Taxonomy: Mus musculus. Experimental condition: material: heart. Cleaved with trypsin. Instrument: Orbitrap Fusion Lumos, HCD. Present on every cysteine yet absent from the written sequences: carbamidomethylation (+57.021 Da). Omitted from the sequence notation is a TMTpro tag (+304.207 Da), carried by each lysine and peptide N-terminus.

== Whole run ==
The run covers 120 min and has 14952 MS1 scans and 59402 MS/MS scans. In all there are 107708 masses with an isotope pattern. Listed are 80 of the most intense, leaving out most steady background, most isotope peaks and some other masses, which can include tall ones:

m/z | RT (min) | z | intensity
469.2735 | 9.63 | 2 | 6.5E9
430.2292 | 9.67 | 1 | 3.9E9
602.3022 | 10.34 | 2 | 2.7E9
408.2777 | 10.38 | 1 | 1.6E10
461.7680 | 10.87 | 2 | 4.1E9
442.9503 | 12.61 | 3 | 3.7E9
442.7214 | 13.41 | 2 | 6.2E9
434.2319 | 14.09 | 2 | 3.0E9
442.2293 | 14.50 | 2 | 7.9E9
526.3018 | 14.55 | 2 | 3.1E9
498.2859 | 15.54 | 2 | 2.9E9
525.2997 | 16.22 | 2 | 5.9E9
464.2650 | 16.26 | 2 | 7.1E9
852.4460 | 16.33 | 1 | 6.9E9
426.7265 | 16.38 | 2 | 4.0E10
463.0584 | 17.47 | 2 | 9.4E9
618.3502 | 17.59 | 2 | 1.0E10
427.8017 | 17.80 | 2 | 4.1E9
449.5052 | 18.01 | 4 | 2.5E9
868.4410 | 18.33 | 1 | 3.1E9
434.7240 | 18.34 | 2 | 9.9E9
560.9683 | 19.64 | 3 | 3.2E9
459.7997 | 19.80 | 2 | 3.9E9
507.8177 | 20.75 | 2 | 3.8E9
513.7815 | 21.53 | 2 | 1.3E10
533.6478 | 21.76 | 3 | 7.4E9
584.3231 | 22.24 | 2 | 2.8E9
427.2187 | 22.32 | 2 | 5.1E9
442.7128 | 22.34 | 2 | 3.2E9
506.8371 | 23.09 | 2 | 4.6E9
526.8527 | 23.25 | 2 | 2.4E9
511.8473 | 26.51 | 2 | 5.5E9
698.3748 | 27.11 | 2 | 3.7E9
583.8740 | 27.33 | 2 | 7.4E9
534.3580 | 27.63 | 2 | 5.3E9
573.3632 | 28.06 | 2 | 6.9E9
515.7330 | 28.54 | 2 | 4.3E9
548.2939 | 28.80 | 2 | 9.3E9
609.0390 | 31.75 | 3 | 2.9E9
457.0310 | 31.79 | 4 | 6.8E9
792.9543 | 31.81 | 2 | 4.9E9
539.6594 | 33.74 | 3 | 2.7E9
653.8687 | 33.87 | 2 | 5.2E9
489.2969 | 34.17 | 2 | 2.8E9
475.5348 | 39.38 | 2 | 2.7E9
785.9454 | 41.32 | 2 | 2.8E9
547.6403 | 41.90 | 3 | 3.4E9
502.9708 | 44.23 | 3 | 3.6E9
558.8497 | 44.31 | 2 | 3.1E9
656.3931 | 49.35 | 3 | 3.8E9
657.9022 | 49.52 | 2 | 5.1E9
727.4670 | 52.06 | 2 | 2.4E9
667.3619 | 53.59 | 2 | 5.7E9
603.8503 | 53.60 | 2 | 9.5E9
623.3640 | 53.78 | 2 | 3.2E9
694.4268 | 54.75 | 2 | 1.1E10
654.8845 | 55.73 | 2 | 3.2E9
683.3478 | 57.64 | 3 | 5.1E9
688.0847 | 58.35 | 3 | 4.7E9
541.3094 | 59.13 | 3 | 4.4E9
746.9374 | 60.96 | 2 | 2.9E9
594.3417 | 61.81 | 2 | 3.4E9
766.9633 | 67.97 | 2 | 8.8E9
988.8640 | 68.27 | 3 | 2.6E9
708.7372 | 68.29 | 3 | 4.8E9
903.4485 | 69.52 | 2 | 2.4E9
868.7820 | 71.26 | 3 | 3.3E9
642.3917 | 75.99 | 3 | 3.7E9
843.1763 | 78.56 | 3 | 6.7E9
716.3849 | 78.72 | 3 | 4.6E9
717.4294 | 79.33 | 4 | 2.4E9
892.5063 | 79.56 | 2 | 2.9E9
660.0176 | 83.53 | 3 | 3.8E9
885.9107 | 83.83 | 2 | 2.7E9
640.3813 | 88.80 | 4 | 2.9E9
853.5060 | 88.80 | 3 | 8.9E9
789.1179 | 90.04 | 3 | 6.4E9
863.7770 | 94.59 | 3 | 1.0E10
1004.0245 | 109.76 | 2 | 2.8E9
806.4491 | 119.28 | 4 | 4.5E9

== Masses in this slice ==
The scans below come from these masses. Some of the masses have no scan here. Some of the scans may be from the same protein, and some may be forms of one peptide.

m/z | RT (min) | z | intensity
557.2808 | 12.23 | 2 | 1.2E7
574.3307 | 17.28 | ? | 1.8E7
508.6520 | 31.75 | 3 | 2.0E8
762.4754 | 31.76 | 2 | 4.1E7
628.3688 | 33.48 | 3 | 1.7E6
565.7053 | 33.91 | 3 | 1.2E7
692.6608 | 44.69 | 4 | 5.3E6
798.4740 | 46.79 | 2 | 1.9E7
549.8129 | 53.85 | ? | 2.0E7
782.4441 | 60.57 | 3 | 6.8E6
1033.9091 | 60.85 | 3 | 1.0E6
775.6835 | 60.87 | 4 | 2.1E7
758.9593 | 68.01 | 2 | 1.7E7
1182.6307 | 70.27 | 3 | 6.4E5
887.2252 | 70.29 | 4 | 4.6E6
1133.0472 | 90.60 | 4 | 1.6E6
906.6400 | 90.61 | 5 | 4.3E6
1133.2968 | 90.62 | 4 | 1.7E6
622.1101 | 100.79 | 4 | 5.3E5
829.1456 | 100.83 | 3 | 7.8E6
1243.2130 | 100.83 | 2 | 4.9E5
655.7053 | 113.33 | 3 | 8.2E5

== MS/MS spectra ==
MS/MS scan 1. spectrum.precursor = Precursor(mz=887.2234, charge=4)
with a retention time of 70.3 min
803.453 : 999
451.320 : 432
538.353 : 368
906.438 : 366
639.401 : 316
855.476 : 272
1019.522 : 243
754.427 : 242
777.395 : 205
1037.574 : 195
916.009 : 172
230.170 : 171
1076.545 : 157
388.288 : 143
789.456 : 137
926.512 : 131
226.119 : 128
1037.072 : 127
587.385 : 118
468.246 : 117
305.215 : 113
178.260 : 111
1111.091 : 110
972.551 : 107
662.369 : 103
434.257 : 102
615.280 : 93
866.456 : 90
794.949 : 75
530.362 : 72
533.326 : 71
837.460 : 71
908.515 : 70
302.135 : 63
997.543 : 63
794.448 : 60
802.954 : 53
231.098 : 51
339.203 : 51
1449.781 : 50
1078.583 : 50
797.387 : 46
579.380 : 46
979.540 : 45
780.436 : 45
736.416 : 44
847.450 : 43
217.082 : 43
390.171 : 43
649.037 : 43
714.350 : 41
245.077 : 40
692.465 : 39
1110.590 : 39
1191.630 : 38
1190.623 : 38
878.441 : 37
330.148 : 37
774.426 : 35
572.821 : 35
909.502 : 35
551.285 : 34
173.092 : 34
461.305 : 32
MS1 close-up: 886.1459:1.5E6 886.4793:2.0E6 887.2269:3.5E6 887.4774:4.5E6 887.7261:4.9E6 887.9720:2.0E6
First choice: EVEDELGPKPQLEM(ox)VTEAATDTSK
Reliability: firm, 99%
Protein: Lon protease homolog, mitochondrial (Lonp1, Q8CGK3)
Ion assignments:
803.453 : 999 = b9++
451.320 : 432 = y1
538.353 : 368 = y2
906.438 : 366 = b5
639.401 : 316 = y3
855.476 : 272 = y5
1019.522 : 243 = b6
754.427 : 242 = y4
777.395 : 205 = b4
1037.574 : 195 = b13++ M+1
916.009 : 172 = b11++
230.170 : 171 = unknown
1076.545 : 157 = b7
388.288 : 143 = unknown
789.456 : 137 = unknown
926.512 : 131 = y6
226.119 : 128 = internal PQ
1037.072 : 127 = b13++
587.385 : 118 = internal GPK
468.246 : 117 = internal PQLE
305.215 : 113 = intact tag
178.260 : 111 = unknown
1111.091 : 110 = unknown
972.551 : 107 = b12++
662.369 : 103 = b3
434.257 : 102 = b1
615.280 : 93 = internal PQLEM(ox)
866.456 : 90 = unknown
794.949 : 75 = b9-H2O++ M+1
530.362 : 72 = internal PK
533.326 : 71 = b2
837.460 : 71 = y5-H2O
908.515 : 70 = unknown
302.135 : 63 = internal TEA
997.543 : 63 = y7
794.448 : 60 = b9-H2O++
802.954 : 53 = unknown
231.098 : 51 = internal TE
339.203 : 51 = internal PQL
1449.781 : 50 = unknown
1078.583 : 50 = unknown
797.387 : 46 = unknown
579.380 : 46 = unknown
979.540 : 45 = y7-H2O
780.436 : 45 = unknown
736.416 : 44 = y4-H2O
847.450 : 43 = unknown
217.082 : 43 = internal TD
390.171 : 43 = internal LEM(ox)
649.037 : 43 = unknown
714.350 : 41 = internal PQLEM(ox)V
245.077 : 40 = internal ED
692.465 : 39 = unknown
1110.590 : 39 = b14++
1191.630 : 38 = unknown
1190.623 : 38 = unknown
878.441 : 37 = a5
330.148 : 37 = unknown
774.426 : 35 = unknown
572.821 : 35 = unknown
909.502 : 35 = unknown
551.285 : 34 = unknown
173.092 : 34 = internal AT
461.305 : 32 = unknown

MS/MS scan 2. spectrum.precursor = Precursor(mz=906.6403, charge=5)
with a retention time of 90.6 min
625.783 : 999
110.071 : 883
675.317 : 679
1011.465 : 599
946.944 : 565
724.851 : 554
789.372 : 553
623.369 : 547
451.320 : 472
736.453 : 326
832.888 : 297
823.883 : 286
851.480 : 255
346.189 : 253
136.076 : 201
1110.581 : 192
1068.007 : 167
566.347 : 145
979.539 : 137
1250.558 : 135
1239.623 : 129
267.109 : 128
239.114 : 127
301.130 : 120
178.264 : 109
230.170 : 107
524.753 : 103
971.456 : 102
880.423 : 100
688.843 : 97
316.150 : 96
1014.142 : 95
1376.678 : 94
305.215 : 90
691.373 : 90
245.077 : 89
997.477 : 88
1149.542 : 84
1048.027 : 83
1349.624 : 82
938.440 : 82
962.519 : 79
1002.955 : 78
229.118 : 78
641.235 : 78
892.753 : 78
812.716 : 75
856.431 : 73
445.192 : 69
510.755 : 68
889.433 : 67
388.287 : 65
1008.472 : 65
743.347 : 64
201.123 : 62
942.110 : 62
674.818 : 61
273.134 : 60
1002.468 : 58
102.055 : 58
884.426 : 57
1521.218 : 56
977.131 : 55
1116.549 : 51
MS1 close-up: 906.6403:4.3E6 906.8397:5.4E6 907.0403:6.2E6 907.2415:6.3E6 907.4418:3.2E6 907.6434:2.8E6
First choice: RDDNNESDVVESLDEIYHTGTFAQIHEMQDLGDK
Reliability: firm, 99%
Protein: Lon protease homolog, mitochondrial (Lonp1, Q8CGK3)
Ion assignments:
625.783 : 999 = b8++
110.071 : 883 = H immonium
675.317 : 679 = b9++
1011.465 : 599 = b15++
946.944 : 565 = b14++
724.851 : 554 = b10++
789.372 : 553 = b11++
623.369 : 547 = y3
451.320 : 472 = y1
736.453 : 326 = y4
832.888 : 297 = b12++
823.883 : 286 = b12-H2O++
851.480 : 255 = y5
346.189 : 253 = b3++
136.076 : 201 = Y immonium
1110.581 : 192 = y7
1068.007 : 167 = b16++
566.347 : 145 = y2
979.539 : 137 = y6
1250.558 : 135 = b8
1239.623 : 129 = y8
267.109 : 128 = internal HE
239.114 : 127 = internal HT
301.130 : 120 = internal YH
178.264 : 109 = unknown
230.170 : 107 = unknown
524.753 : 103 = b6++
971.456 : 102 = b23+++
880.423 : 100 = b13-H2O++
688.843 : 97 = y9++
316.150 : 96 = internal VES
1014.142 : 95 = b24+++
1376.678 : 94 = y9
305.215 : 90 = intact tag
691.373 : 90 = b3
245.077 : 89 = internal DE
997.477 : 88 = unknown
1149.542 : 84 = b17++
1048.027 : 83 = y16++
1349.624 : 82 = b9
938.440 : 82 = unknown
962.519 : 79 = y6-NH3
1002.955 : 78 = b15-NH3++
229.118 : 78 = internal VE
641.235 : 78 = unknown
892.753 : 78 = unknown
812.716 : 75 = unknown
856.431 : 73 = unknown
445.192 : 69 = internal ESLD
510.755 : 68 = unknown
889.433 : 67 = b13++
388.287 : 65 = unknown
1008.472 : 65 = unknown
743.347 : 64 = unknown
201.123 : 62 = internal SL
942.110 : 62 = unknown
674.818 : 61 = unknown
273.134 : 60 = internal YH-CO
1002.468 : 58 = b15-H2O++
102.055 : 58 = E immonium
884.426 : 57 = unknown
1521.218 : 56 = unknown
977.131 : 55 = unknown
1116.549 : 51 = y17++

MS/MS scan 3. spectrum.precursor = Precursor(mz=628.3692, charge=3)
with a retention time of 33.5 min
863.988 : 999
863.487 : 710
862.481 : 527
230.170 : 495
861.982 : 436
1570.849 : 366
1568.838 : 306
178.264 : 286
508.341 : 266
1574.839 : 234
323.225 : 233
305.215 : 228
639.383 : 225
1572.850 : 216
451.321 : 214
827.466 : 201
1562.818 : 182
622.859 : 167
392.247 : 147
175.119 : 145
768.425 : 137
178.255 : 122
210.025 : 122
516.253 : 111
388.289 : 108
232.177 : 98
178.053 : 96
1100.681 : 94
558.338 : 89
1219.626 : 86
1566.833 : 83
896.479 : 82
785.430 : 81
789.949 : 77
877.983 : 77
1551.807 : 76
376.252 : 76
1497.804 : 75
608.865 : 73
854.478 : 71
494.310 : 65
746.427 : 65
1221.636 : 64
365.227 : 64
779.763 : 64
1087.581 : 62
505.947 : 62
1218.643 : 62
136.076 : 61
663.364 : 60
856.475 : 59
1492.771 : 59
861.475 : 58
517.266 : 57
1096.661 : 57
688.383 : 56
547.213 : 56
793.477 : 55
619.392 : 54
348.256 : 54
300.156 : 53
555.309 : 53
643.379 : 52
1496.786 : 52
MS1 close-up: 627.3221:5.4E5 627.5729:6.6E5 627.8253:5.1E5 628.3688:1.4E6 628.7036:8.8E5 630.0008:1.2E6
First choice: SYKQEMGK
Reliability: firm, 99%
Protein: Vesicle transport v-SNARE N-terminal domain-containing protein (Vti1a, Q8CET6)
Ion assignments:
863.988 : 999 = unknown
863.487 : 710 = unknown
862.481 : 527 = unknown
230.170 : 495 = unknown
861.982 : 436 = unknown
1570.849 : 366 = unknown
1568.838 : 306 = unknown
178.264 : 286 = unknown
508.341 : 266 = y2
1574.839 : 234 = unknown
323.225 : 233 = unknown
305.215 : 228 = intact tag
639.383 : 225 = y3
1572.850 : 216 = unknown
451.321 : 214 = y1
827.466 : 201 = unknown
1562.818 : 182 = unknown
622.859 : 167 = b5++
392.247 : 147 = b1
175.119 : 145 = unknown
768.425 : 137 = y4
178.255 : 122 = unknown
210.025 : 122 = unknown
516.253 : 111 = unknown
388.289 : 108 = unknown
232.177 : 98 = unknown
178.053 : 96 = unknown
1100.681 : 94 = unknown
558.338 : 89 = b4++
1219.626 : 86 = unknown
1566.833 : 83 = unknown
896.479 : 82 = y5
785.430 : 81 = unknown
789.949 : 77 = unknown
877.983 : 77 = unknown
1551.807 : 76 = unknown
376.252 : 76 = unknown
1497.804 : 75 = unknown
608.865 : 73 = unknown
854.478 : 71 = unknown
494.310 : 65 = b3++
746.427 : 65 = y7++
1221.636 : 64 = unknown
365.227 : 64 = unknown
779.763 : 64 = unknown
1087.581 : 62 = unknown
505.947 : 62 = unknown
1218.643 : 62 = unknown
136.076 : 61 = Y immonium
663.364 : 60 = unknown
856.475 : 59 = unknown
1492.771 : 59 = unknown
861.475 : 58 = unknown
517.266 : 57 = unknown
1096.661 : 57 = unknown
688.383 : 56 = b6++
547.213 : 56 = unknown
793.477 : 55 = unknown
619.392 : 54 = unknown
348.256 : 54 = unknown
300.156 : 53 = unknown
555.309 : 53 = b2
643.379 : 52 = unknown
1496.786 : 52 = unknown

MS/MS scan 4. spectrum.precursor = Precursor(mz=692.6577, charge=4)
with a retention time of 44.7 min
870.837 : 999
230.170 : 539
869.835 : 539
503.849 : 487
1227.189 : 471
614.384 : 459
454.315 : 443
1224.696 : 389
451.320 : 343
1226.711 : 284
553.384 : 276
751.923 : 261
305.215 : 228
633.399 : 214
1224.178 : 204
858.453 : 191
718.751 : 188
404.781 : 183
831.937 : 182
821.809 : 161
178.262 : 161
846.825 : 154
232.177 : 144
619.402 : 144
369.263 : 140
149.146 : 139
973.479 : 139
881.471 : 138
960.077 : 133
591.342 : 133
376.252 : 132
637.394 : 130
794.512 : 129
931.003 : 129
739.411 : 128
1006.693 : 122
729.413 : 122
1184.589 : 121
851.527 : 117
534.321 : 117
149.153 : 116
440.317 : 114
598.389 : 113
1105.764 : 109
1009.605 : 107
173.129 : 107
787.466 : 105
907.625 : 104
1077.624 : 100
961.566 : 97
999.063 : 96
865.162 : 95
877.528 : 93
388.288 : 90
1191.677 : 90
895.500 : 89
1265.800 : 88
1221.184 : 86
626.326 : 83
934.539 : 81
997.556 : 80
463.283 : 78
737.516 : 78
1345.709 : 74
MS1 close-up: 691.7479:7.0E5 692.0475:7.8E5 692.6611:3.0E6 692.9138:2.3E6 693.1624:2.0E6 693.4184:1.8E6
First choice: KAVVVCPKDEDYK
Reliability: firm, 99%
Protein: Heterogeneous nuclear ribonucleoprotein U (Hnrnpu, Q8VEK3)
Ion assignments:
870.837 : 999 = unknown
230.170 : 539 = unknown
869.835 : 539 = unknown
503.849 : 487 = b4++
1227.189 : 471 = unknown
614.384 : 459 = y2
454.315 : 443 = b3++
1224.696 : 389 = unknown
451.320 : 343 = y1
1226.711 : 284 = unknown
553.384 : 276 = b5++
751.923 : 261 = y7++
305.215 : 228 = intact tag
633.399 : 214 = b6++
1224.178 : 204 = unknown
858.453 : 191 = y4
718.751 : 188 = b11+++
404.781 : 183 = b2++
831.937 : 182 = y8++
821.809 : 161 = unknown
178.262 : 161 = unknown
846.825 : 154 = unknown
232.177 : 144 = unknown
619.402 : 144 = unknown
369.263 : 140 = b1++
149.146 : 139 = unknown
973.479 : 139 = y5
881.471 : 138 = y9++
960.077 : 133 = unknown
591.342 : 133 = unknown
376.252 : 132 = unknown
637.394 : 130 = b9+++
794.512 : 129 = unknown
931.003 : 129 = y10++
739.411 : 128 = unknown
1006.693 : 122 = b4
729.413 : 122 = y3
1184.589 : 121 = unknown
851.527 : 117 = unknown
534.321 : 117 = unknown
149.153 : 116 = unknown
440.317 : 114 = unknown
598.389 : 113 = unknown
1105.764 : 109 = b5
1009.605 : 107 = unknown
173.129 : 107 = unknown
787.466 : 105 = unknown
907.625 : 104 = b3
1077.624 : 100 = b11++
961.566 : 97 = unknown
999.063 : 96 = unknown
865.162 : 95 = unknown
877.528 : 93 = unknown
388.288 : 90 = unknown
1191.677 : 90 = unknown
895.500 : 89 = unknown
1265.800 : 88 = b6
1221.184 : 86 = unknown
626.326 : 83 = unknown
934.539 : 81 = unknown
997.556 : 80 = unknown
463.283 : 78 = unknown
737.516 : 78 = b1
1345.709 : 74 = unknown
Apparently also in the isolation window: ASAGPVFK, 2+, precursor 692.93. Ions: b2 463.283, b3 534.321, b4 591.342, y2 598.389, b6 787.466, y4 794.512, y5 851.527, b7 934.539, y7 1009.605

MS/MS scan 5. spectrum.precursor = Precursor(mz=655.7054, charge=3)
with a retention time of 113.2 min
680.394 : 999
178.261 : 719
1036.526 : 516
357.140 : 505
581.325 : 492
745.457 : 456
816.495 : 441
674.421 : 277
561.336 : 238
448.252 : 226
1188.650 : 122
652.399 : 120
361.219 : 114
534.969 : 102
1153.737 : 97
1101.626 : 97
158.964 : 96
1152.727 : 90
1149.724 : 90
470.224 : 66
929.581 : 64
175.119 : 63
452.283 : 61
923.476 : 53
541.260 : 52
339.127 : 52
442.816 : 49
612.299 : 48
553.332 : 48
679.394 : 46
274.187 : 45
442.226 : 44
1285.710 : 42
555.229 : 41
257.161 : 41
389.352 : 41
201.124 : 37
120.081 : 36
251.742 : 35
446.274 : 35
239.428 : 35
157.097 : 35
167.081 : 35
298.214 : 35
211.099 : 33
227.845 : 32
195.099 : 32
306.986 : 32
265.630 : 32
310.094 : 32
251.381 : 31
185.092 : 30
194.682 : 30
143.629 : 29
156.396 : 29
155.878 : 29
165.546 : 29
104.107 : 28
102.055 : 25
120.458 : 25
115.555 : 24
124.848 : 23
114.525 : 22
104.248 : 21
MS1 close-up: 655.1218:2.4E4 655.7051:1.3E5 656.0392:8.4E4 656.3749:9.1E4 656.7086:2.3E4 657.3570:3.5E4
First choice: FEVPSGDLAALLSSVR
Reliability: firm, 99%
Protein: Tyrosine 3-monooxygenase (Th, P24529)
Ion assignments:
680.394 : 999 = b3
178.261 : 719 = unknown
1036.526 : 516 = b7
357.140 : 505 = internal PSGD
581.325 : 492 = b2
745.457 : 456 = y7
816.495 : 441 = y8
674.421 : 277 = y6
561.336 : 238 = y5
448.252 : 226 = y4
1188.650 : 122 = y12
652.399 : 120 = a3
361.219 : 114 = y3
534.969 : 102 = unknown
1153.737 : 97 = unknown
1101.626 : 97 = y11
158.964 : 96 = unknown
1152.727 : 90 = unknown
1149.724 : 90 = unknown
470.224 : 66 = internal PSGDL
929.581 : 64 = y9
175.119 : 63 = y1
452.283 : 61 = b1
923.476 : 53 = unknown
541.260 : 52 = internal PSGDLA
339.127 : 52 = unknown
442.816 : 49 = unknown
612.299 : 48 = unknown
553.332 : 48 = a2
679.394 : 46 = unknown
274.187 : 45 = y2
442.226 : 44 = unknown
1285.710 : 42 = y13
555.229 : 41 = unknown
257.161 : 41 = y2-NH3
389.352 : 41 = unknown
201.124 : 37 = internal LS
120.081 : 36 = F immonium
251.742 : 35 = unknown
446.274 : 35 = unknown
239.428 : 35 = unknown
157.097 : 35 = internal PS-CO
167.081 : 35 = internal PS-H2O
298.214 : 35 = internal ALL
211.099 : 33 = unknown
227.845 : 32 = unknown
195.099 : 32 = unknown
306.986 : 32 = unknown
265.630 : 32 = unknown
310.094 : 32 = unknown
251.381 : 31 = unknown
185.092 : 30 = internal PS
194.682 : 30 = unknown
143.629 : 29 = unknown
156.396 : 29 = unknown
155.878 : 29 = unknown
165.546 : 29 = unknown
104.107 : 28 = unknown
102.055 : 25 = E immonium
120.458 : 25 = unknown
115.555 : 24 = unknown
124.848 : 23 = unknown
114.525 : 22 = unknown
104.248 : 21 = unknown

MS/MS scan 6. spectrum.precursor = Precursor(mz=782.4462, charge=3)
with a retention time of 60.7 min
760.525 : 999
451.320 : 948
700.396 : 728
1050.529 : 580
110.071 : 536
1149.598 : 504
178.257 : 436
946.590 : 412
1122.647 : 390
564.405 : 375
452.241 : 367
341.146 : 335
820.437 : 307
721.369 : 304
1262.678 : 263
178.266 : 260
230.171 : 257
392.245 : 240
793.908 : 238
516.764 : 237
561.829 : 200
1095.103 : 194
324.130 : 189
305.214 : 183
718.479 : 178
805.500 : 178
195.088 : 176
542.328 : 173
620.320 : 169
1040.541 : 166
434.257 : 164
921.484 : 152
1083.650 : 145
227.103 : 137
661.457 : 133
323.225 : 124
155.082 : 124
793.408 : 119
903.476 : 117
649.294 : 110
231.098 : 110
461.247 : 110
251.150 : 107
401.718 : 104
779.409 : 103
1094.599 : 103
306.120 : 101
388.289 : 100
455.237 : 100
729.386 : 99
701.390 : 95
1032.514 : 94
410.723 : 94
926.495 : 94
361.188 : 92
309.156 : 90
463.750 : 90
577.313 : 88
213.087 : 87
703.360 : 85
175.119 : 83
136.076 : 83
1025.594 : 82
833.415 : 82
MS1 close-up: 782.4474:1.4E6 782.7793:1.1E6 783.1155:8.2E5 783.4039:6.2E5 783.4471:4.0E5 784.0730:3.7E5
First choice: EGETVTEVIHGEPVIK
Reliability: firm, 99%
Protein: Periostin (Postn, Q62009)
Ion assignments:
760.525 : 999 = y4
451.320 : 948 = y1
700.396 : 728 = unknown
1050.529 : 580 = b7
110.071 : 536 = H immonium
1149.598 : 504 = b8
178.257 : 436 = unknown
946.590 : 412 = y6
1122.647 : 390 = unknown
564.405 : 375 = y2
452.241 : 367 = unknown
341.146 : 335 = unknown
820.437 : 307 = b5
721.369 : 304 = b4
1262.678 : 263 = b9
178.266 : 260 = unknown
230.171 : 257 = unknown
392.245 : 240 = unknown
793.908 : 238 = unknown
516.764 : 237 = unknown
561.829 : 200 = unknown
1095.103 : 194 = unknown
324.130 : 189 = internal HGE
305.214 : 183 = intact tag
718.479 : 178 = unknown
805.500 : 178 = unknown
195.088 : 176 = internal HG
542.328 : 173 = y7++
620.320 : 169 = b3
1040.541 : 166 = unknown
434.257 : 164 = b1
921.484 : 152 = b6
1083.650 : 145 = y7
227.103 : 137 = internal EP
661.457 : 133 = unknown
323.225 : 124 = unknown
155.082 : 124 = unknown
793.408 : 119 = b12++
903.476 : 117 = b6-H2O
649.294 : 110 = unknown
231.098 : 110 = internal ET
461.247 : 110 = unknown
251.150 : 107 = internal IH
401.718 : 104 = unknown
779.409 : 103 = unknown
1094.599 : 103 = unknown
306.120 : 101 = internal HGE-H2O
388.289 : 100 = unknown
455.237 : 100 = unknown
729.386 : 99 = unknown
701.390 : 95 = unknown
1032.514 : 94 = b7-H2O
410.723 : 94 = unknown
926.495 : 94 = unknown
361.188 : 92 = unknown
309.156 : 90 = unknown
463.750 : 90 = unknown
577.313 : 88 = unknown
213.087 : 87 = internal ET-H2O
703.360 : 85 = b4-H2O
175.119 : 83 = unknown
136.076 : 83 = unknown
1025.594 : 82 = unknown
833.415 : 82 = unknown
Apparently also in the isolation window: SPPNPENIAPGYSGPLK, 3+, precursor 782.78. Ions: y3 661.457, b4 700.396, y4 718.479, b6 926.495, y7 1025.594, y8 1122.647

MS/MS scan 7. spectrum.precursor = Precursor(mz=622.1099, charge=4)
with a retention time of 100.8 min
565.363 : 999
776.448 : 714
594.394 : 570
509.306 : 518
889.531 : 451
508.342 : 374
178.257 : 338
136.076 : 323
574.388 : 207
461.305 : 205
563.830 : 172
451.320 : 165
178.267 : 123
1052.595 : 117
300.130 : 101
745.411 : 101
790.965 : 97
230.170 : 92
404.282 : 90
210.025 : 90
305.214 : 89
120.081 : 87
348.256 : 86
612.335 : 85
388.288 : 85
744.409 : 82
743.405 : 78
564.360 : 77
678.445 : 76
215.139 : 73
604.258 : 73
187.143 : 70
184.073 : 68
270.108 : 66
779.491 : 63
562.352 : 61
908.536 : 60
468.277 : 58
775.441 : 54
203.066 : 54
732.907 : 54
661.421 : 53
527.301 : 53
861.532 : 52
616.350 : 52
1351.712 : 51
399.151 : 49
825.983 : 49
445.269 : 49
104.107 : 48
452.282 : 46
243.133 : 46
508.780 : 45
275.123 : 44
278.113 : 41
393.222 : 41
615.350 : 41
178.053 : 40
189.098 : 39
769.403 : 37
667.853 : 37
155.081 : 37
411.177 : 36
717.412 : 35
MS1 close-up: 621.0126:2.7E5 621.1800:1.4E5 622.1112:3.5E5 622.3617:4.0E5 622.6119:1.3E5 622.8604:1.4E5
First choice: VGLSDLYNGQILETIGGK
Reliability: firm, 99%
Protein: Periostin (Postn, Q62009)
Ion assignments:
565.363 : 999 = y3
776.448 : 714 = b5
594.394 : 570 = unknown
509.306 : 518 = unknown
889.531 : 451 = b6
508.342 : 374 = y2
178.257 : 338 = unknown
136.076 : 323 = Y immonium
574.388 : 207 = b3
461.305 : 205 = b2
563.830 : 172 = unknown
451.320 : 165 = y1
178.267 : 123 = unknown
1052.595 : 117 = b7
300.130 : 101 = internal NGQ
745.411 : 101 = unknown
790.965 : 97 = unknown
230.170 : 92 = unknown
404.282 : 90 = b1
210.025 : 90 = unknown
305.214 : 89 = intact tag
120.081 : 87 = unknown
348.256 : 86 = unknown
612.335 : 85 = unknown
388.288 : 85 = unknown
744.409 : 82 = unknown
743.405 : 78 = unknown
564.360 : 77 = unknown
678.445 : 76 = y4
215.139 : 73 = internal TI
604.258 : 73 = unknown
187.143 : 70 = internal TI-CO
184.073 : 68 = unknown
270.108 : 66 = unknown
779.491 : 63 = y5
562.352 : 61 = unknown
908.536 : 60 = y6
468.277 : 58 = unknown
775.441 : 54 = unknown
203.066 : 54 = internal SD
732.907 : 54 = unknown
661.421 : 53 = b4
527.301 : 53 = unknown
861.532 : 52 = a6
616.350 : 52 = unknown
1351.712 : 51 = b10
399.151 : 49 = unknown
825.983 : 49 = unknown
445.269 : 49 = unknown
104.107 : 48 = unknown
452.282 : 46 = unknown
243.133 : 46 = internal LE
508.780 : 45 = unknown
275.123 : 44 = unknown
278.113 : 41 = internal YN
393.222 : 41 = unknown
615.350 : 41 = unknown
178.053 : 40 = unknown
189.098 : 39 = unknown
769.403 : 37 = unknown
667.853 : 37 = unknown
155.081 : 37 = unknown
411.177 : 36 = unknown
717.412 : 35 = y11++

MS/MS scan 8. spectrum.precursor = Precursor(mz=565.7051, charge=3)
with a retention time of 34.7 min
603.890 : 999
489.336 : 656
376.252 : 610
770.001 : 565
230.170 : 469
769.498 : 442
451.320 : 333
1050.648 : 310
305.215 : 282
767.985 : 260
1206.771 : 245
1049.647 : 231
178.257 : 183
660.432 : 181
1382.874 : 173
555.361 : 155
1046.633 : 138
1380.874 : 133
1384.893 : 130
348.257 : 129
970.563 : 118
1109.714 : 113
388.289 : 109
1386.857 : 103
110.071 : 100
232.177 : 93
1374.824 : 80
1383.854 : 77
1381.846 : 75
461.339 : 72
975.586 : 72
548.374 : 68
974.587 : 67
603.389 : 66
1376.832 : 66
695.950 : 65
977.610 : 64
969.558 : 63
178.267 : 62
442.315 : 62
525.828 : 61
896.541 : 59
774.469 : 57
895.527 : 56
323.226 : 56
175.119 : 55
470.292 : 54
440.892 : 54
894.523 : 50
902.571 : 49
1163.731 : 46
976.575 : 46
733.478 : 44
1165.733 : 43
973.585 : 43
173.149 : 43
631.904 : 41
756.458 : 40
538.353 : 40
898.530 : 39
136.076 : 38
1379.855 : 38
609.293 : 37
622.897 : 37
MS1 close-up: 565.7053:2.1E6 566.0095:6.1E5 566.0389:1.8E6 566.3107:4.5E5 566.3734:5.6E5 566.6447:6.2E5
First choice: ALPPEKK
Reliability: firm, 99%
Protein: Heterogeneous nuclear ribonucleoprotein U (Hnrnpu, Q8VEK3) (or a close relative)
Ion assignments:
603.890 : 999 = y5++
489.336 : 656 = b2
376.252 : 610 = b1
770.001 : 565 = unknown
230.170 : 469 = unknown
769.498 : 442 = unknown
451.320 : 333 = y1
1050.648 : 310 = unknown
305.215 : 282 = intact tag
767.985 : 260 = unknown
1206.771 : 245 = y5
1049.647 : 231 = unknown
178.257 : 183 = unknown
660.432 : 181 = y6++
1382.874 : 173 = unknown
555.361 : 155 = y4++
1046.633 : 138 = unknown
1380.874 : 133 = unknown
1384.893 : 130 = unknown
348.257 : 129 = a1
970.563 : 118 = unknown
1109.714 : 113 = y4
388.289 : 109 = unknown
1386.857 : 103 = unknown
110.071 : 100 = unknown
232.177 : 93 = unknown
1374.824 : 80 = unknown
1383.854 : 77 = unknown
1381.846 : 75 = unknown
461.339 : 72 = a2
975.586 : 72 = unknown
548.374 : 68 = unknown
974.587 : 67 = unknown
603.389 : 66 = unknown
1376.832 : 66 = unknown
695.950 : 65 = unknown
977.610 : 64 = unknown
969.558 : 63 = unknown
178.267 : 62 = unknown
442.315 : 62 = y2++
525.828 : 61 = unknown
896.541 : 59 = unknown
774.469 : 57 = unknown
895.527 : 56 = unknown
323.226 : 56 = unknown
175.119 : 55 = unknown
470.292 : 54 = unknown
440.892 : 54 = unknown
894.523 : 50 = unknown
902.571 : 49 = unknown
1163.731 : 46 = unknown
976.575 : 46 = unknown
733.478 : 44 = unknown
1165.733 : 43 = unknown
973.585 : 43 = unknown
173.149 : 43 = unknown
631.904 : 41 = unknown
756.458 : 40 = internal PPEK
538.353 : 40 = unknown
898.530 : 39 = unknown
136.076 : 38 = unknown
1379.855 : 38 = unknown
609.293 : 37 = unknown
622.897 : 37 = b6++

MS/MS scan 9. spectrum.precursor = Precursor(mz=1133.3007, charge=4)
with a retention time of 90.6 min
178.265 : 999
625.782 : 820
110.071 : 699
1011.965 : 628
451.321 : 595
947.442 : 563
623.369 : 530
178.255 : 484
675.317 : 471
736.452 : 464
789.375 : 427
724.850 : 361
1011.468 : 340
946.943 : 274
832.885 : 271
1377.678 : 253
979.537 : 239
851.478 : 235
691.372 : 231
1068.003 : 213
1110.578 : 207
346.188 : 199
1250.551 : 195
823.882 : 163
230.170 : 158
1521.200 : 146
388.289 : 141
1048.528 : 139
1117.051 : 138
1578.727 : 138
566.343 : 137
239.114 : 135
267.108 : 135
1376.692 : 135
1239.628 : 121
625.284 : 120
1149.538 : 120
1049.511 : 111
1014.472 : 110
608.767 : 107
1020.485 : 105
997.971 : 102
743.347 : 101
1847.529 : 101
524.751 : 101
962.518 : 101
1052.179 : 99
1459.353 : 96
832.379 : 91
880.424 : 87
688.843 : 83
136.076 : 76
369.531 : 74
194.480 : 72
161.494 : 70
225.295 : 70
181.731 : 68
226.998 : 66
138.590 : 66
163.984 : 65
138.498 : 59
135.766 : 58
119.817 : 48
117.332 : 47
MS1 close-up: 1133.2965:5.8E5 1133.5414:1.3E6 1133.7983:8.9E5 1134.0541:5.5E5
First choice: RDDNNESDVVESLDEIYHTGTFAQIHEMQDLGDK via the M+1 peak
Reliability: tentative, 50%
Not ruled out: RDDNNESDVVESLDEIYHTGTFAQ(deam)IHEMQDLGDK - speculative, 35%
Either deamidation, or the instrument picked a heavier isotope.
Protein: Lon protease homolog, mitochondrial (Lonp1, Q8CGK3)
Ion assignments (best match):
178.265 : 999 = unknown
625.782 : 820 = b8++
110.071 : 699 = H immonium
1011.965 : 628 = b15++ M+1
451.321 : 595 = y1
947.442 : 563 = b14++ M+1
623.369 : 530 = y3
178.255 : 484 = unknown
675.317 : 471 = b9++
736.452 : 464 = y4
789.375 : 427 = b11++
724.850 : 361 = b10++
1011.468 : 340 = b15++
946.943 : 274 = b14++
832.885 : 271 = b12++
1377.678 : 253 = unknown
979.537 : 239 = y6
851.478 : 235 = y5
691.372 : 231 = b3
1068.003 : 213 = b16++
1110.578 : 207 = y7
346.188 : 199 = b3++
1250.551 : 195 = b8
823.882 : 163 = b12-H2O++
230.170 : 158 = unknown
1521.200 : 146 = unknown
388.289 : 141 = unknown
1048.528 : 139 = unknown
1117.051 : 138 = unknown
1578.727 : 138 = unknown
566.343 : 137 = y2
239.114 : 135 = internal HT
267.108 : 135 = internal HE
1376.692 : 135 = y9
1239.628 : 121 = y8
625.284 : 120 = unknown
1149.538 : 120 = b17++
1049.511 : 111 = unknown
1014.472 : 110 = unknown
608.767 : 107 = unknown
1020.485 : 105 = unknown
997.971 : 102 = unknown
743.347 : 101 = unknown
1847.529 : 101 = unknown
524.751 : 101 = b6++
962.518 : 101 = y6-NH3
1052.179 : 99 = unknown
1459.353 : 96 = unknown
832.379 : 91 = unknown
880.424 : 87 = b13-H2O++
688.843 : 83 = y9++
136.076 : 76 = Y immonium
369.531 : 74 = unknown
194.480 : 72 = unknown
161.494 : 70 = unknown
225.295 : 70 = unknown
181.731 : 68 = unknown
226.998 : 66 = unknown
138.590 : 66 = unknown
163.984 : 65 = unknown
138.498 : 59 = unknown
135.766 : 58 = unknown
119.817 : 48 = unknown
117.332 : 47 = unknown

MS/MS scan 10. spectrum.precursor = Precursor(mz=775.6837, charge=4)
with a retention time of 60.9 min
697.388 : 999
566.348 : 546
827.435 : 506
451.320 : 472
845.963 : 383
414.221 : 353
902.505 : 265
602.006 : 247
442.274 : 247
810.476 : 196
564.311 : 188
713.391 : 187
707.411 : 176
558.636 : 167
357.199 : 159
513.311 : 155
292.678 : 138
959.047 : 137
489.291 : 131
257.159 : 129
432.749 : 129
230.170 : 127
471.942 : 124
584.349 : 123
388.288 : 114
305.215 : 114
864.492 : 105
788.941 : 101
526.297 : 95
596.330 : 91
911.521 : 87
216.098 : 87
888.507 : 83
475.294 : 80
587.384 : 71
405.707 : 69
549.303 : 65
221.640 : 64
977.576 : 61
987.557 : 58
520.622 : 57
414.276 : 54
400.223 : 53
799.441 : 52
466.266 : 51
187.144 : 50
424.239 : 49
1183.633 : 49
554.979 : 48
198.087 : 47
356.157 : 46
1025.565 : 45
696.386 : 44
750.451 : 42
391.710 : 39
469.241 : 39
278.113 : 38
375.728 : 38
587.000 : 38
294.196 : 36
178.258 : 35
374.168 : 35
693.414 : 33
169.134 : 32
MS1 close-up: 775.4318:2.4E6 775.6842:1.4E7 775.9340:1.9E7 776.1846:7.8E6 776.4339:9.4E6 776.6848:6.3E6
First choice: HAAENPGKYNILGTNTIMDK
Reliability: firm, 99%
Protein: Heterogeneous nuclear ribonucleoprotein U (Hnrnpu, Q8VEK3)
Ion assignments:
697.388 : 999 = y3
566.348 : 546 = y2
827.435 : 506 = b5
451.320 : 472 = y1
845.963 : 383 = b10++
414.221 : 353 = b5++
902.505 : 265 = b11++
602.006 : 247 = b11+++
442.274 : 247 = b1
810.476 : 196 = y4
564.311 : 188 = b10+++
713.391 : 187 = b4
707.411 : 176 = b8++
558.636 : 167 = unknown
357.199 : 159 = b4++
513.311 : 155 = b2
292.678 : 138 = b3++
959.047 : 137 = b12++
489.291 : 131 = unknown
257.159 : 129 = b2++
432.749 : 129 = unknown
230.170 : 127 = unknown
471.942 : 124 = b8+++
584.349 : 123 = b3
388.288 : 114 = unknown
305.215 : 114 = intact tag
864.492 : 105 = internal PGKYN
788.941 : 101 = b9++
526.297 : 95 = b9+++
596.330 : 91 = unknown
911.521 : 87 = y5
216.098 : 87 = internal TN
888.507 : 83 = unknown
475.294 : 80 = unknown
587.384 : 71 = internal PGK
405.707 : 69 = b5-NH3++
549.303 : 65 = unknown
221.640 : 64 = b1++
977.576 : 61 = internal PGKYNI
987.557 : 58 = b13++
520.622 : 57 = unknown
414.276 : 54 = a1
400.223 : 53 = unknown
799.441 : 52 = a5
466.266 : 51 = unknown
187.144 : 50 = unknown
424.239 : 49 = unknown
1183.633 : 49 = y8
554.979 : 48 = unknown
198.087 : 47 = internal TN-H2O
356.157 : 46 = unknown
1025.565 : 45 = y6
696.386 : 44 = unknown
750.451 : 42 = internal PGKY
391.710 : 39 = unknown
469.241 : 39 = unknown
278.113 : 38 = internal YN
375.728 : 38 = unknown
587.000 : 38 = unknown
294.196 : 36 = unknown
178.258 : 35 = unknown
374.168 : 35 = internal GTNT
693.414 : 33 = unknown
169.134 : 32 = unknown

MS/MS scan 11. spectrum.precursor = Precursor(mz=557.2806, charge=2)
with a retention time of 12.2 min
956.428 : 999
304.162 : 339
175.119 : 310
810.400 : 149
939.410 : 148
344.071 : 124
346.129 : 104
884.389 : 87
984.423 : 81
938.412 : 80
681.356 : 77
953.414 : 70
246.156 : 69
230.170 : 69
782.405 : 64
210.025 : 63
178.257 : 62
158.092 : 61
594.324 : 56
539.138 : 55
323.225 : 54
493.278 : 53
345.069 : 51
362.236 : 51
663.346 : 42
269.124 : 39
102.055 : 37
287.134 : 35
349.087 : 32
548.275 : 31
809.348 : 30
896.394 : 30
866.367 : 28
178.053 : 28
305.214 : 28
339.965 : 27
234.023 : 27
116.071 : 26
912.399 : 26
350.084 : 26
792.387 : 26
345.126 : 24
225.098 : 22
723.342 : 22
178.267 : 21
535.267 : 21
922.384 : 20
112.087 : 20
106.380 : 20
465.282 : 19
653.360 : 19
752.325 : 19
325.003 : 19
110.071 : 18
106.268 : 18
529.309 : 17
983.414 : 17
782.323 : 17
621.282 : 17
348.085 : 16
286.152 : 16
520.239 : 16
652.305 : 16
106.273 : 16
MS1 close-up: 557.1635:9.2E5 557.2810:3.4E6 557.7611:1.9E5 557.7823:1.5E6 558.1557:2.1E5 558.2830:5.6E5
First choice: GMTSEER
Reliability: firm, 99%
Protein: Periostin (Postn, Q62009)
Ion assignments:
956.428 : 999 = unknown
304.162 : 339 = y2
175.119 : 310 = y1
810.400 : 149 = b5
939.410 : 148 = unknown
344.071 : 124 = unknown
346.129 : 104 = unknown
884.389 : 87 = unknown
984.423 : 81 = unknown
938.412 : 80 = unknown
681.356 : 77 = b4
953.414 : 70 = unknown
246.156 : 69 = unknown
230.170 : 69 = unknown
782.405 : 64 = a5
210.025 : 63 = unknown
178.257 : 62 = unknown
158.092 : 61 = y1-NH3
594.324 : 56 = b3
539.138 : 55 = unknown
323.225 : 54 = unknown
493.278 : 53 = b2
345.069 : 51 = unknown
362.236 : 51 = b1
663.346 : 42 = b4-H2O
269.124 : 39 = unknown
102.055 : 37 = E immonium
287.134 : 35 = y2-NH3
349.087 : 32 = unknown
548.275 : 31 = p-H2O++
809.348 : 30 = unknown
896.394 : 30 = unknown
866.367 : 28 = unknown
178.053 : 28 = unknown
305.214 : 28 = intact tag
339.965 : 27 = unknown
234.023 : 27 = unknown
116.071 : 26 = unknown
912.399 : 26 = unknown
350.084 : 26 = unknown
792.387 : 26 = b5-H2O
345.126 : 24 = unknown
225.098 : 22 = unknown
723.342 : 22 = unknown
178.267 : 21 = unknown
535.267 : 21 = unknown
922.384 : 20 = unknown
112.087 : 20 = R-NH3 immonium
106.380 : 20 = unknown
465.282 : 19 = a2
653.360 : 19 = a4
752.325 : 19 = y6
325.003 : 19 = unknown
110.071 : 18 = unknown
106.268 : 18 = unknown
529.309 : 17 = unknown
983.414 : 17 = unknown
782.323 : 17 = unknown
621.282 : 17 = y5
348.085 : 16 = unknown
286.152 : 16 = y2-H2O
520.239 : 16 = y4
652.305 : 16 = unknown
106.273 : 16 = unknown

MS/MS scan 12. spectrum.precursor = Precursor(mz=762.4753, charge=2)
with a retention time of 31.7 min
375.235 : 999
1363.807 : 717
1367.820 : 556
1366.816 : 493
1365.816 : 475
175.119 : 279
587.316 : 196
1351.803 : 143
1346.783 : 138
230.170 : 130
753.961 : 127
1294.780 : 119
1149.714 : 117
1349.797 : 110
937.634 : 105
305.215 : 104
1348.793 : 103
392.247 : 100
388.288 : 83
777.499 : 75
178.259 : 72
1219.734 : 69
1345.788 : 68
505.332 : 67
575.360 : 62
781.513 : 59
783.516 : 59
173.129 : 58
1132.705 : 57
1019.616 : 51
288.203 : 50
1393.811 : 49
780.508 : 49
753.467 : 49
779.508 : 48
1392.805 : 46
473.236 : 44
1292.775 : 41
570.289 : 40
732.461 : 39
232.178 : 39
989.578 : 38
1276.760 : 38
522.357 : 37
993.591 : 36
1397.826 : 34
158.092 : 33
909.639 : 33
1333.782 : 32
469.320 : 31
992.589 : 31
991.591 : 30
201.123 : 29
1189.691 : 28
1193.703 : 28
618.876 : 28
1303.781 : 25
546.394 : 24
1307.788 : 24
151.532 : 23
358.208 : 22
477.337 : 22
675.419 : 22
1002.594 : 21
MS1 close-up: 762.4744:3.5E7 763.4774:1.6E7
First choice: SLKPDSIR
Reliability: firm, 99%
Protein: Aflatoxin B1 aldehyde reductase member 2 (Akr7a2, Q8CG76)
Ion assignments:
375.235 : 999 = y3
1363.807 : 717 = unknown
1367.820 : 556 = unknown
1366.816 : 493 = unknown
1365.816 : 475 = unknown
175.119 : 279 = y1
587.316 : 196 = y5
1351.803 : 143 = unknown
1346.783 : 138 = unknown
230.170 : 130 = unknown
753.961 : 127 = p-NH3++
1294.780 : 119 = unknown
1149.714 : 117 = b5
1349.797 : 110 = unknown
937.634 : 105 = b3
305.215 : 104 = intact tag
1348.793 : 103 = unknown
392.247 : 100 = b1
388.288 : 83 = unknown
777.499 : 75 = unknown
178.259 : 72 = unknown
1219.734 : 69 = unknown
1345.788 : 68 = unknown
505.332 : 67 = b2
575.360 : 62 = b5++
781.513 : 59 = unknown
783.516 : 59 = unknown
173.129 : 58 = unknown
1132.705 : 57 = y7
1019.616 : 51 = y6
288.203 : 50 = y2
1393.811 : 49 = unknown
780.508 : 49 = unknown
753.467 : 49 = p-H2O++
779.508 : 48 = unknown
1392.805 : 46 = unknown
473.236 : 44 = y4-NH3
1292.775 : 41 = unknown
570.289 : 40 = y5-NH3
732.461 : 39 = unknown
232.178 : 39 = unknown
989.578 : 38 = unknown
1276.760 : 38 = unknown
522.357 : 37 = unknown
993.591 : 36 = unknown
1397.826 : 34 = unknown
158.092 : 33 = y1-NH3
909.639 : 33 = a3
1333.782 : 32 = unknown
469.320 : 31 = unknown
992.589 : 31 = unknown
991.591 : 30 = unknown
201.123 : 29 = unknown
1189.691 : 28 = unknown
1193.703 : 28 = unknown
618.876 : 28 = b6++
1303.781 : 25 = unknown
546.394 : 24 = unknown
1307.788 : 24 = unknown
151.532 : 23 = unknown
358.208 : 22 = y3-NH3
477.337 : 22 = a2
675.419 : 22 = b7++
1002.594 : 21 = y6-NH3

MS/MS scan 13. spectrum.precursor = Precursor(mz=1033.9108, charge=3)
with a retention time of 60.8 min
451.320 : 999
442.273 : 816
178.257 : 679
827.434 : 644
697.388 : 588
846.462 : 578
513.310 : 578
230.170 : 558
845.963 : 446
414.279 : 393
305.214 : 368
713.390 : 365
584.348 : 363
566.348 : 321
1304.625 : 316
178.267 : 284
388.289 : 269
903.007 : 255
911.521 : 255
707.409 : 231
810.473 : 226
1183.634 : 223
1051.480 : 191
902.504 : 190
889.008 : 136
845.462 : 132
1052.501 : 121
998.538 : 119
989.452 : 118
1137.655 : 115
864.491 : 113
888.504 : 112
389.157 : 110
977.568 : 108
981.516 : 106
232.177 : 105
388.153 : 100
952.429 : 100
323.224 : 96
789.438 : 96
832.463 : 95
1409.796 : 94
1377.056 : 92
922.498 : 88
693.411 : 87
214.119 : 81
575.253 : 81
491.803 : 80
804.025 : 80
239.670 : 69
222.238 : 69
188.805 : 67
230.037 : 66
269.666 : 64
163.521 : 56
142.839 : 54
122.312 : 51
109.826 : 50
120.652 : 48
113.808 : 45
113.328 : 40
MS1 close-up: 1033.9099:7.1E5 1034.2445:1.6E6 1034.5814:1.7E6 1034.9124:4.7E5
Same neutral mass as scan 10, at another charge and at about the same time. Recurring here: scan 10's b10++, b11++, y1, y2, y3, y4, y5 and y8.
First choice: HAAENPGKYNILGTNTIMDK
Reliability: firm, 99%
Protein: Heterogeneous nuclear ribonucleoprotein U (Hnrnpu, Q8VEK3)
Ion assignments:
451.320 : 999 = y1
442.273 : 816 = b1
178.257 : 679 = unknown
827.434 : 644 = b5
697.388 : 588 = y3
846.462 : 578 = b10++ M+1
513.310 : 578 = b2
230.170 : 558 = unknown
845.963 : 446 = b10++
414.279 : 393 = a1
305.214 : 368 = intact tag
713.390 : 365 = b4
584.348 : 363 = b3
566.348 : 321 = y2
1304.625 : 316 = unknown
178.267 : 284 = unknown
388.289 : 269 = unknown
903.007 : 255 = b11++ M+1
911.521 : 255 = y5
707.409 : 231 = b8++
810.473 : 226 = y4
1183.634 : 223 = y8
1051.480 : 191 = unknown
902.504 : 190 = b11++
889.008 : 136 = unknown
845.462 : 132 = unknown
1052.501 : 121 = unknown
998.538 : 119 = unknown
989.452 : 118 = unknown
1137.655 : 115 = unknown
864.491 : 113 = internal PGKYN
888.504 : 112 = unknown
389.157 : 110 = unknown
977.568 : 108 = unknown
981.516 : 106 = b7
232.177 : 105 = unknown
388.153 : 100 = unknown
952.429 : 100 = unknown
323.224 : 96 = unknown
789.438 : 96 = unknown
832.463 : 95 = unknown
1409.796 : 94 = y10
1377.056 : 92 = unknown
922.498 : 88 = unknown
693.411 : 87 = unknown
214.119 : 81 = unknown
575.253 : 81 = unknown
491.803 : 80 = unknown
804.025 : 80 = unknown
239.670 : 69 = unknown
222.238 : 69 = unknown
188.805 : 67 = unknown
230.037 : 66 = unknown
269.666 : 64 = unknown
163.521 : 56 = unknown
142.839 : 54 = unknown
122.312 : 51 = unknown
109.826 : 50 = unknown
120.652 : 48 = unknown
113.808 : 45 = unknown
113.328 : 40 = unknown

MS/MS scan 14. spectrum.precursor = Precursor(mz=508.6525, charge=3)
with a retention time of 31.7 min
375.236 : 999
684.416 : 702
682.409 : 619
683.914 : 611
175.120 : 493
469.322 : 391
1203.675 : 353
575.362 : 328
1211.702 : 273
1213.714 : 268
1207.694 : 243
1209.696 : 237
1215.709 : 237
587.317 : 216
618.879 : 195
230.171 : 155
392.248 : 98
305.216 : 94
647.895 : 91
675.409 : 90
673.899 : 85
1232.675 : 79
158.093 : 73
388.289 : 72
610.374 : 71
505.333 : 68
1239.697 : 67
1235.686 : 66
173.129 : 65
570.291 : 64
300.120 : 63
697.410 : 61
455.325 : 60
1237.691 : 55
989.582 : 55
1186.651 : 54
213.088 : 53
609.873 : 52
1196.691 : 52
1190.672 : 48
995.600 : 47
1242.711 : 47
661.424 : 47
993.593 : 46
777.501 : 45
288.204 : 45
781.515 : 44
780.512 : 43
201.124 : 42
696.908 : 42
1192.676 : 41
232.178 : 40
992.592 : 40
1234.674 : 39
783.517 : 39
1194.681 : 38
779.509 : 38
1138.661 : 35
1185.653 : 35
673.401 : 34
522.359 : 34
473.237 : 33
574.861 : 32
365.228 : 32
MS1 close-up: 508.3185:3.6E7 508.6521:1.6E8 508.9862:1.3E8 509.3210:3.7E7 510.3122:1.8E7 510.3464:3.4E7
The same neutral mass as scan 12, in a different charge state and at about the same time. The peaks in common include scan 12's b1, b2, b5++, b6++, y1, y2, y3 and y5.
First choice: SLKPDSIR
Reliability: firm, 99%
Protein: Aflatoxin B1 aldehyde reductase member 2 (Akr7a2, Q8CG76)
Ion assignments:
375.236 : 999 = y3
684.416 : 702 = unknown
682.409 : 619 = unknown
683.914 : 611 = unknown
175.120 : 493 = y1
469.322 : 391 = b3++
1203.675 : 353 = unknown
575.362 : 328 = b5++
1211.702 : 273 = unknown
1213.714 : 268 = unknown
1207.694 : 243 = unknown
1209.696 : 237 = unknown
1215.709 : 237 = unknown
587.317 : 216 = y5
618.879 : 195 = b6++
230.171 : 155 = unknown
392.248 : 98 = b1
305.216 : 94 = intact tag
647.895 : 91 = unknown
675.409 : 90 = unknown
673.899 : 85 = unknown
1232.675 : 79 = unknown
158.093 : 73 = y1-NH3
388.289 : 72 = unknown
610.374 : 71 = b6-H2O++ M+1
505.333 : 68 = b2
1239.697 : 67 = unknown
1235.686 : 66 = unknown
173.129 : 65 = unknown
570.291 : 64 = y5-NH3
300.120 : 63 = internal PDS
697.410 : 61 = unknown
455.325 : 60 = unknown
1237.691 : 55 = unknown
989.582 : 55 = unknown
1186.651 : 54 = unknown
213.088 : 53 = unknown
609.873 : 52 = b6-H2O++
1196.691 : 52 = unknown
1190.672 : 48 = unknown
995.600 : 47 = unknown
1242.711 : 47 = unknown
661.424 : 47 = unknown
993.593 : 46 = unknown
777.501 : 45 = unknown
288.204 : 45 = y2
781.515 : 44 = unknown
780.512 : 43 = unknown
201.124 : 42 = unknown
696.908 : 42 = unknown
1192.676 : 41 = unknown
232.178 : 40 = unknown
992.592 : 40 = unknown
1234.674 : 39 = unknown
783.517 : 39 = unknown
1194.681 : 38 = unknown
779.509 : 38 = unknown
1138.661 : 35 = unknown
1185.653 : 35 = unknown
673.401 : 34 = unknown
522.359 : 34 = unknown
473.237 : 33 = y4-NH3
574.861 : 32 = unknown
365.228 : 32 = unknown

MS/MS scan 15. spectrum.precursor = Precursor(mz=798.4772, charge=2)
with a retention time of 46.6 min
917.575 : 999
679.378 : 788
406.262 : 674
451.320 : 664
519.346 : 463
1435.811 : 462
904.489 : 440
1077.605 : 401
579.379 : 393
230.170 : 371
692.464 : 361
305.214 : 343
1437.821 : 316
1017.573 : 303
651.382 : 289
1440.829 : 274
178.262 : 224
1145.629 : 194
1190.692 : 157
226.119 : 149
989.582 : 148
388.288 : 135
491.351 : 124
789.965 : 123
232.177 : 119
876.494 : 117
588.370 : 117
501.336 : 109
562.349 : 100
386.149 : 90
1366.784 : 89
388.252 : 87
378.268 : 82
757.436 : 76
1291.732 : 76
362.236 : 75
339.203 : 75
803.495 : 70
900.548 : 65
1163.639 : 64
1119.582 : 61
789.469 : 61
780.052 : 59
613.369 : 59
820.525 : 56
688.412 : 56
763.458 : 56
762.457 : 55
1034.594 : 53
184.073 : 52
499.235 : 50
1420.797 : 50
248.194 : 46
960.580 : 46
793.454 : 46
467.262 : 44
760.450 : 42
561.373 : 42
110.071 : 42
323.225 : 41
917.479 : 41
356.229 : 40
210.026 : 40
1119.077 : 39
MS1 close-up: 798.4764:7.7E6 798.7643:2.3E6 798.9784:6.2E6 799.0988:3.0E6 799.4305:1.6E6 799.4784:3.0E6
First choice: TICPQLQK
Reliability: firm, 99%
Protein: D-glutamate cyclase, mitochondrial (Dglucy, Q8BH86)
Ion assignments:
917.575 : 999 = y5
679.378 : 788 = b3
406.262 : 674 = b1
451.320 : 664 = y1
519.346 : 463 = b2
1435.811 : 462 = unknown
904.489 : 440 = b5
1077.605 : 401 = y6
579.379 : 393 = y2
230.170 : 371 = unknown
692.464 : 361 = y3
305.214 : 343 = intact tag
1437.821 : 316 = unknown
1017.573 : 303 = b6
651.382 : 289 = a3
1440.829 : 274 = unknown
178.262 : 224 = unknown
1145.629 : 194 = b7
1190.692 : 157 = y7
226.119 : 149 = internal PQ
989.582 : 148 = a6
388.288 : 135 = unknown
491.351 : 124 = a2
789.965 : 123 = p-NH3++
232.177 : 119 = unknown
876.494 : 117 = a5
588.370 : 117 = unknown
501.336 : 109 = b2-H2O
562.349 : 100 = y2-NH3
386.149 : 90 = internal CPQ
1366.784 : 89 = unknown
388.252 : 87 = unknown
378.268 : 82 = a1
757.436 : 76 = unknown
1291.732 : 76 = unknown
362.236 : 75 = unknown
339.203 : 75 = internal PQL
803.495 : 70 = y4-NH3
900.548 : 65 = y5-NH3
1163.639 : 64 = unknown
1119.582 : 61 = unknown
789.469 : 61 = p-H2O++
780.052 : 59 = unknown
613.369 : 59 = unknown
820.525 : 56 = y4
688.412 : 56 = unknown
763.458 : 56 = unknown
762.457 : 55 = unknown
1034.594 : 53 = unknown
184.073 : 52 = unknown
499.235 : 50 = internal ICPQ
1420.797 : 50 = unknown
248.194 : 46 = unknown
960.580 : 46 = unknown
793.454 : 46 = unknown
467.262 : 44 = internal PQLQ
760.450 : 42 = unknown
561.373 : 42 = y2-H2O
110.071 : 42 = unknown
323.225 : 41 = unknown
917.479 : 41 = unknown
356.229 : 40 = unknown
210.026 : 40 = unknown
1119.077 : 39 = unknown

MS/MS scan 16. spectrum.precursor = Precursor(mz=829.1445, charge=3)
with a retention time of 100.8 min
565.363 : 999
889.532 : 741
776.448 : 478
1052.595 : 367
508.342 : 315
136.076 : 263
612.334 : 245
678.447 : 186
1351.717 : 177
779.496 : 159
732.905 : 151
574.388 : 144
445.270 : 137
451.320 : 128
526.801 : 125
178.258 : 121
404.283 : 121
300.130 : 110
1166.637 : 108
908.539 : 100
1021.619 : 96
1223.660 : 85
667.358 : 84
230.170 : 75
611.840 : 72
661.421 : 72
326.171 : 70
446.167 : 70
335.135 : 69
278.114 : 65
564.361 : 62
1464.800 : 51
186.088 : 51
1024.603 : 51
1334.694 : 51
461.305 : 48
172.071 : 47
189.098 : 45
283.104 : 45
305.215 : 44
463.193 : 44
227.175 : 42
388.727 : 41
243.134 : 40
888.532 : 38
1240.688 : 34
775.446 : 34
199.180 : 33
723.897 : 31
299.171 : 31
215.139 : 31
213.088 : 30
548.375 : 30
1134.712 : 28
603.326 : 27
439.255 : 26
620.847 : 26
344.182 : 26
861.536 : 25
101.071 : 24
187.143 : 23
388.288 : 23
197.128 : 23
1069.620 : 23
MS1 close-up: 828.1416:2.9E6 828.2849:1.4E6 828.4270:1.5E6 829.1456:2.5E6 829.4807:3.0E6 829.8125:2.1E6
Same neutral mass as scan 7, in a different charge state and at about the same time. Recurring here: scan 7's b7, b10, y1, y2, y3, y4, y5 and y6.
First choice: VGLSDLYNGQILETIGGK
Reliability: firm, 99%
Protein: Periostin (Postn, Q62009)
Ion assignments:
565.363 : 999 = y3
889.532 : 741 = b6
776.448 : 478 = b5
1052.595 : 367 = b7
508.342 : 315 = y2
136.076 : 263 = Y immonium
612.334 : 245 = unknown
678.447 : 186 = y4
1351.717 : 177 = b10
779.496 : 159 = y5
732.905 : 151 = unknown
574.388 : 144 = b3
445.270 : 137 = unknown
451.320 : 128 = y1
526.801 : 125 = unknown
178.258 : 121 = unknown
404.283 : 121 = b1
300.130 : 110 = internal NGQ
1166.637 : 108 = b8
908.539 : 100 = y6
1021.619 : 96 = y7
1223.660 : 85 = b9
667.358 : 84 = unknown
230.170 : 75 = unknown
611.840 : 72 = unknown
661.421 : 72 = b4
326.171 : 70 = internal LET-H2O
446.167 : 70 = unknown
335.135 : 69 = internal YNG
278.114 : 65 = internal YN
564.361 : 62 = unknown
1464.800 : 51 = b11
186.088 : 51 = internal GQ
1024.603 : 51 = a7
1334.694 : 51 = b10-NH3
461.305 : 48 = b2
172.071 : 47 = internal NG
189.098 : 45 = unknown
283.104 : 45 = unknown
305.215 : 44 = intact tag
463.193 : 44 = internal YNGQ
227.175 : 42 = internal IL
388.727 : 41 = unknown
243.134 : 40 = internal LE
888.532 : 38 = unknown
1240.688 : 34 = unknown
775.446 : 34 = unknown
199.180 : 33 = internal IL-CO
723.897 : 31 = unknown
299.171 : 31 = internal GQI
215.139 : 31 = internal TI
213.088 : 30 = unknown
548.375 : 30 = unknown
1134.712 : 28 = y8
603.326 : 27 = unknown
439.255 : 26 = unknown
620.847 : 26 = unknown
344.182 : 26 = internal LET
861.536 : 25 = a6
101.071 : 24 = Q immonium
187.143 : 23 = internal TI-CO
388.288 : 23 = unknown
197.128 : 23 = internal TI-H2O
1069.620 : 23 = unknown

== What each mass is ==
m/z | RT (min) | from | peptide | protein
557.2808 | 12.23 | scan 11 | GMTSEER | Postn
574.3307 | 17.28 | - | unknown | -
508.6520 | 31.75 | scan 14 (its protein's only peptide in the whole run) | SLKPDSIR | Akr7a2 (rests on one peptide)
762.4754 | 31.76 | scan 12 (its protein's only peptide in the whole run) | SLKPDSIR | Akr7a2 (rests on one peptide)
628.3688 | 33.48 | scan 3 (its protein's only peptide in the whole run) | SYKQEMGK | Vti1a (rests on one peptide)
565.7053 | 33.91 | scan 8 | ALPPEKK | Hnrnpu (or a close relative)
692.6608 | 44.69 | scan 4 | KAVVVCPKDEDYK | Hnrnpu
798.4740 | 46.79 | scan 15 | TICPQLQK | Dglucy
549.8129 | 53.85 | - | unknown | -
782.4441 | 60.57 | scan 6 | EGETVTEVIHGEPVIK | Postn
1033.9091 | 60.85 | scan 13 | HAAENPGKYNILGTNTIMDK | Hnrnpu
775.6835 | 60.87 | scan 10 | HAAENPGKYNILGTNTIMDK | Hnrnpu
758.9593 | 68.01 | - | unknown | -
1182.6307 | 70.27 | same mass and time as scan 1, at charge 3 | EVEDELGPKPQLEM(ox)VTEAATDTSK | Lonp1
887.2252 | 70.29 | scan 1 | EVEDELGPKPQLEM(ox)VTEAATDTSK | Lonp1
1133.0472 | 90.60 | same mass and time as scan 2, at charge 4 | RDDNNESDVVESLDEIYHTGTFAQIHEMQDLGDK | Lonp1
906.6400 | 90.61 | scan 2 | RDDNNESDVVESLDEIYHTGTFAQIHEMQDLGDK | Lonp1
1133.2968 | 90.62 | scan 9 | RDDNNESDVVESLDEIYHTGTFAQIHEMQDLGDK via the M+1 peak (uncertain) | Lonp1
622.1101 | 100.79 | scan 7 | VGLSDLYNGQILETIGGK | Postn
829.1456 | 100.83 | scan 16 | VGLSDLYNGQILETIGGK | Postn
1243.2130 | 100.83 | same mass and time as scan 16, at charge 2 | VGLSDLYNGQILETIGGK | Postn
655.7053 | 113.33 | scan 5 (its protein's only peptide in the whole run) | FEVPSGDLAALLSSVR | Th (rests on one peptide)

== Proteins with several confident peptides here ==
- Scans 1, 2 and 9: 2 peptides of Lon protease homolog, mitochondrial (Lonp1, Q8CGK3). These scans cover residues 158-191 and 234-257 of its 949 residues.
- Scans 4, 8, 10 and 13: 3 peptides of Heterogeneous nuclear ribonucleoprotein U (Hnrnpu, Q8VEK3). These scans cover residues 493-512, 578-590 and 652-658 of its 800 residues. 1 of the peptides could also come from a close relative.
- Scans 6, 7, 11 and 16: 3 peptides of Periostin (Postn, Q62009). These scans cover residues 440-457, 545-551 and 718-733 of its 838 residues.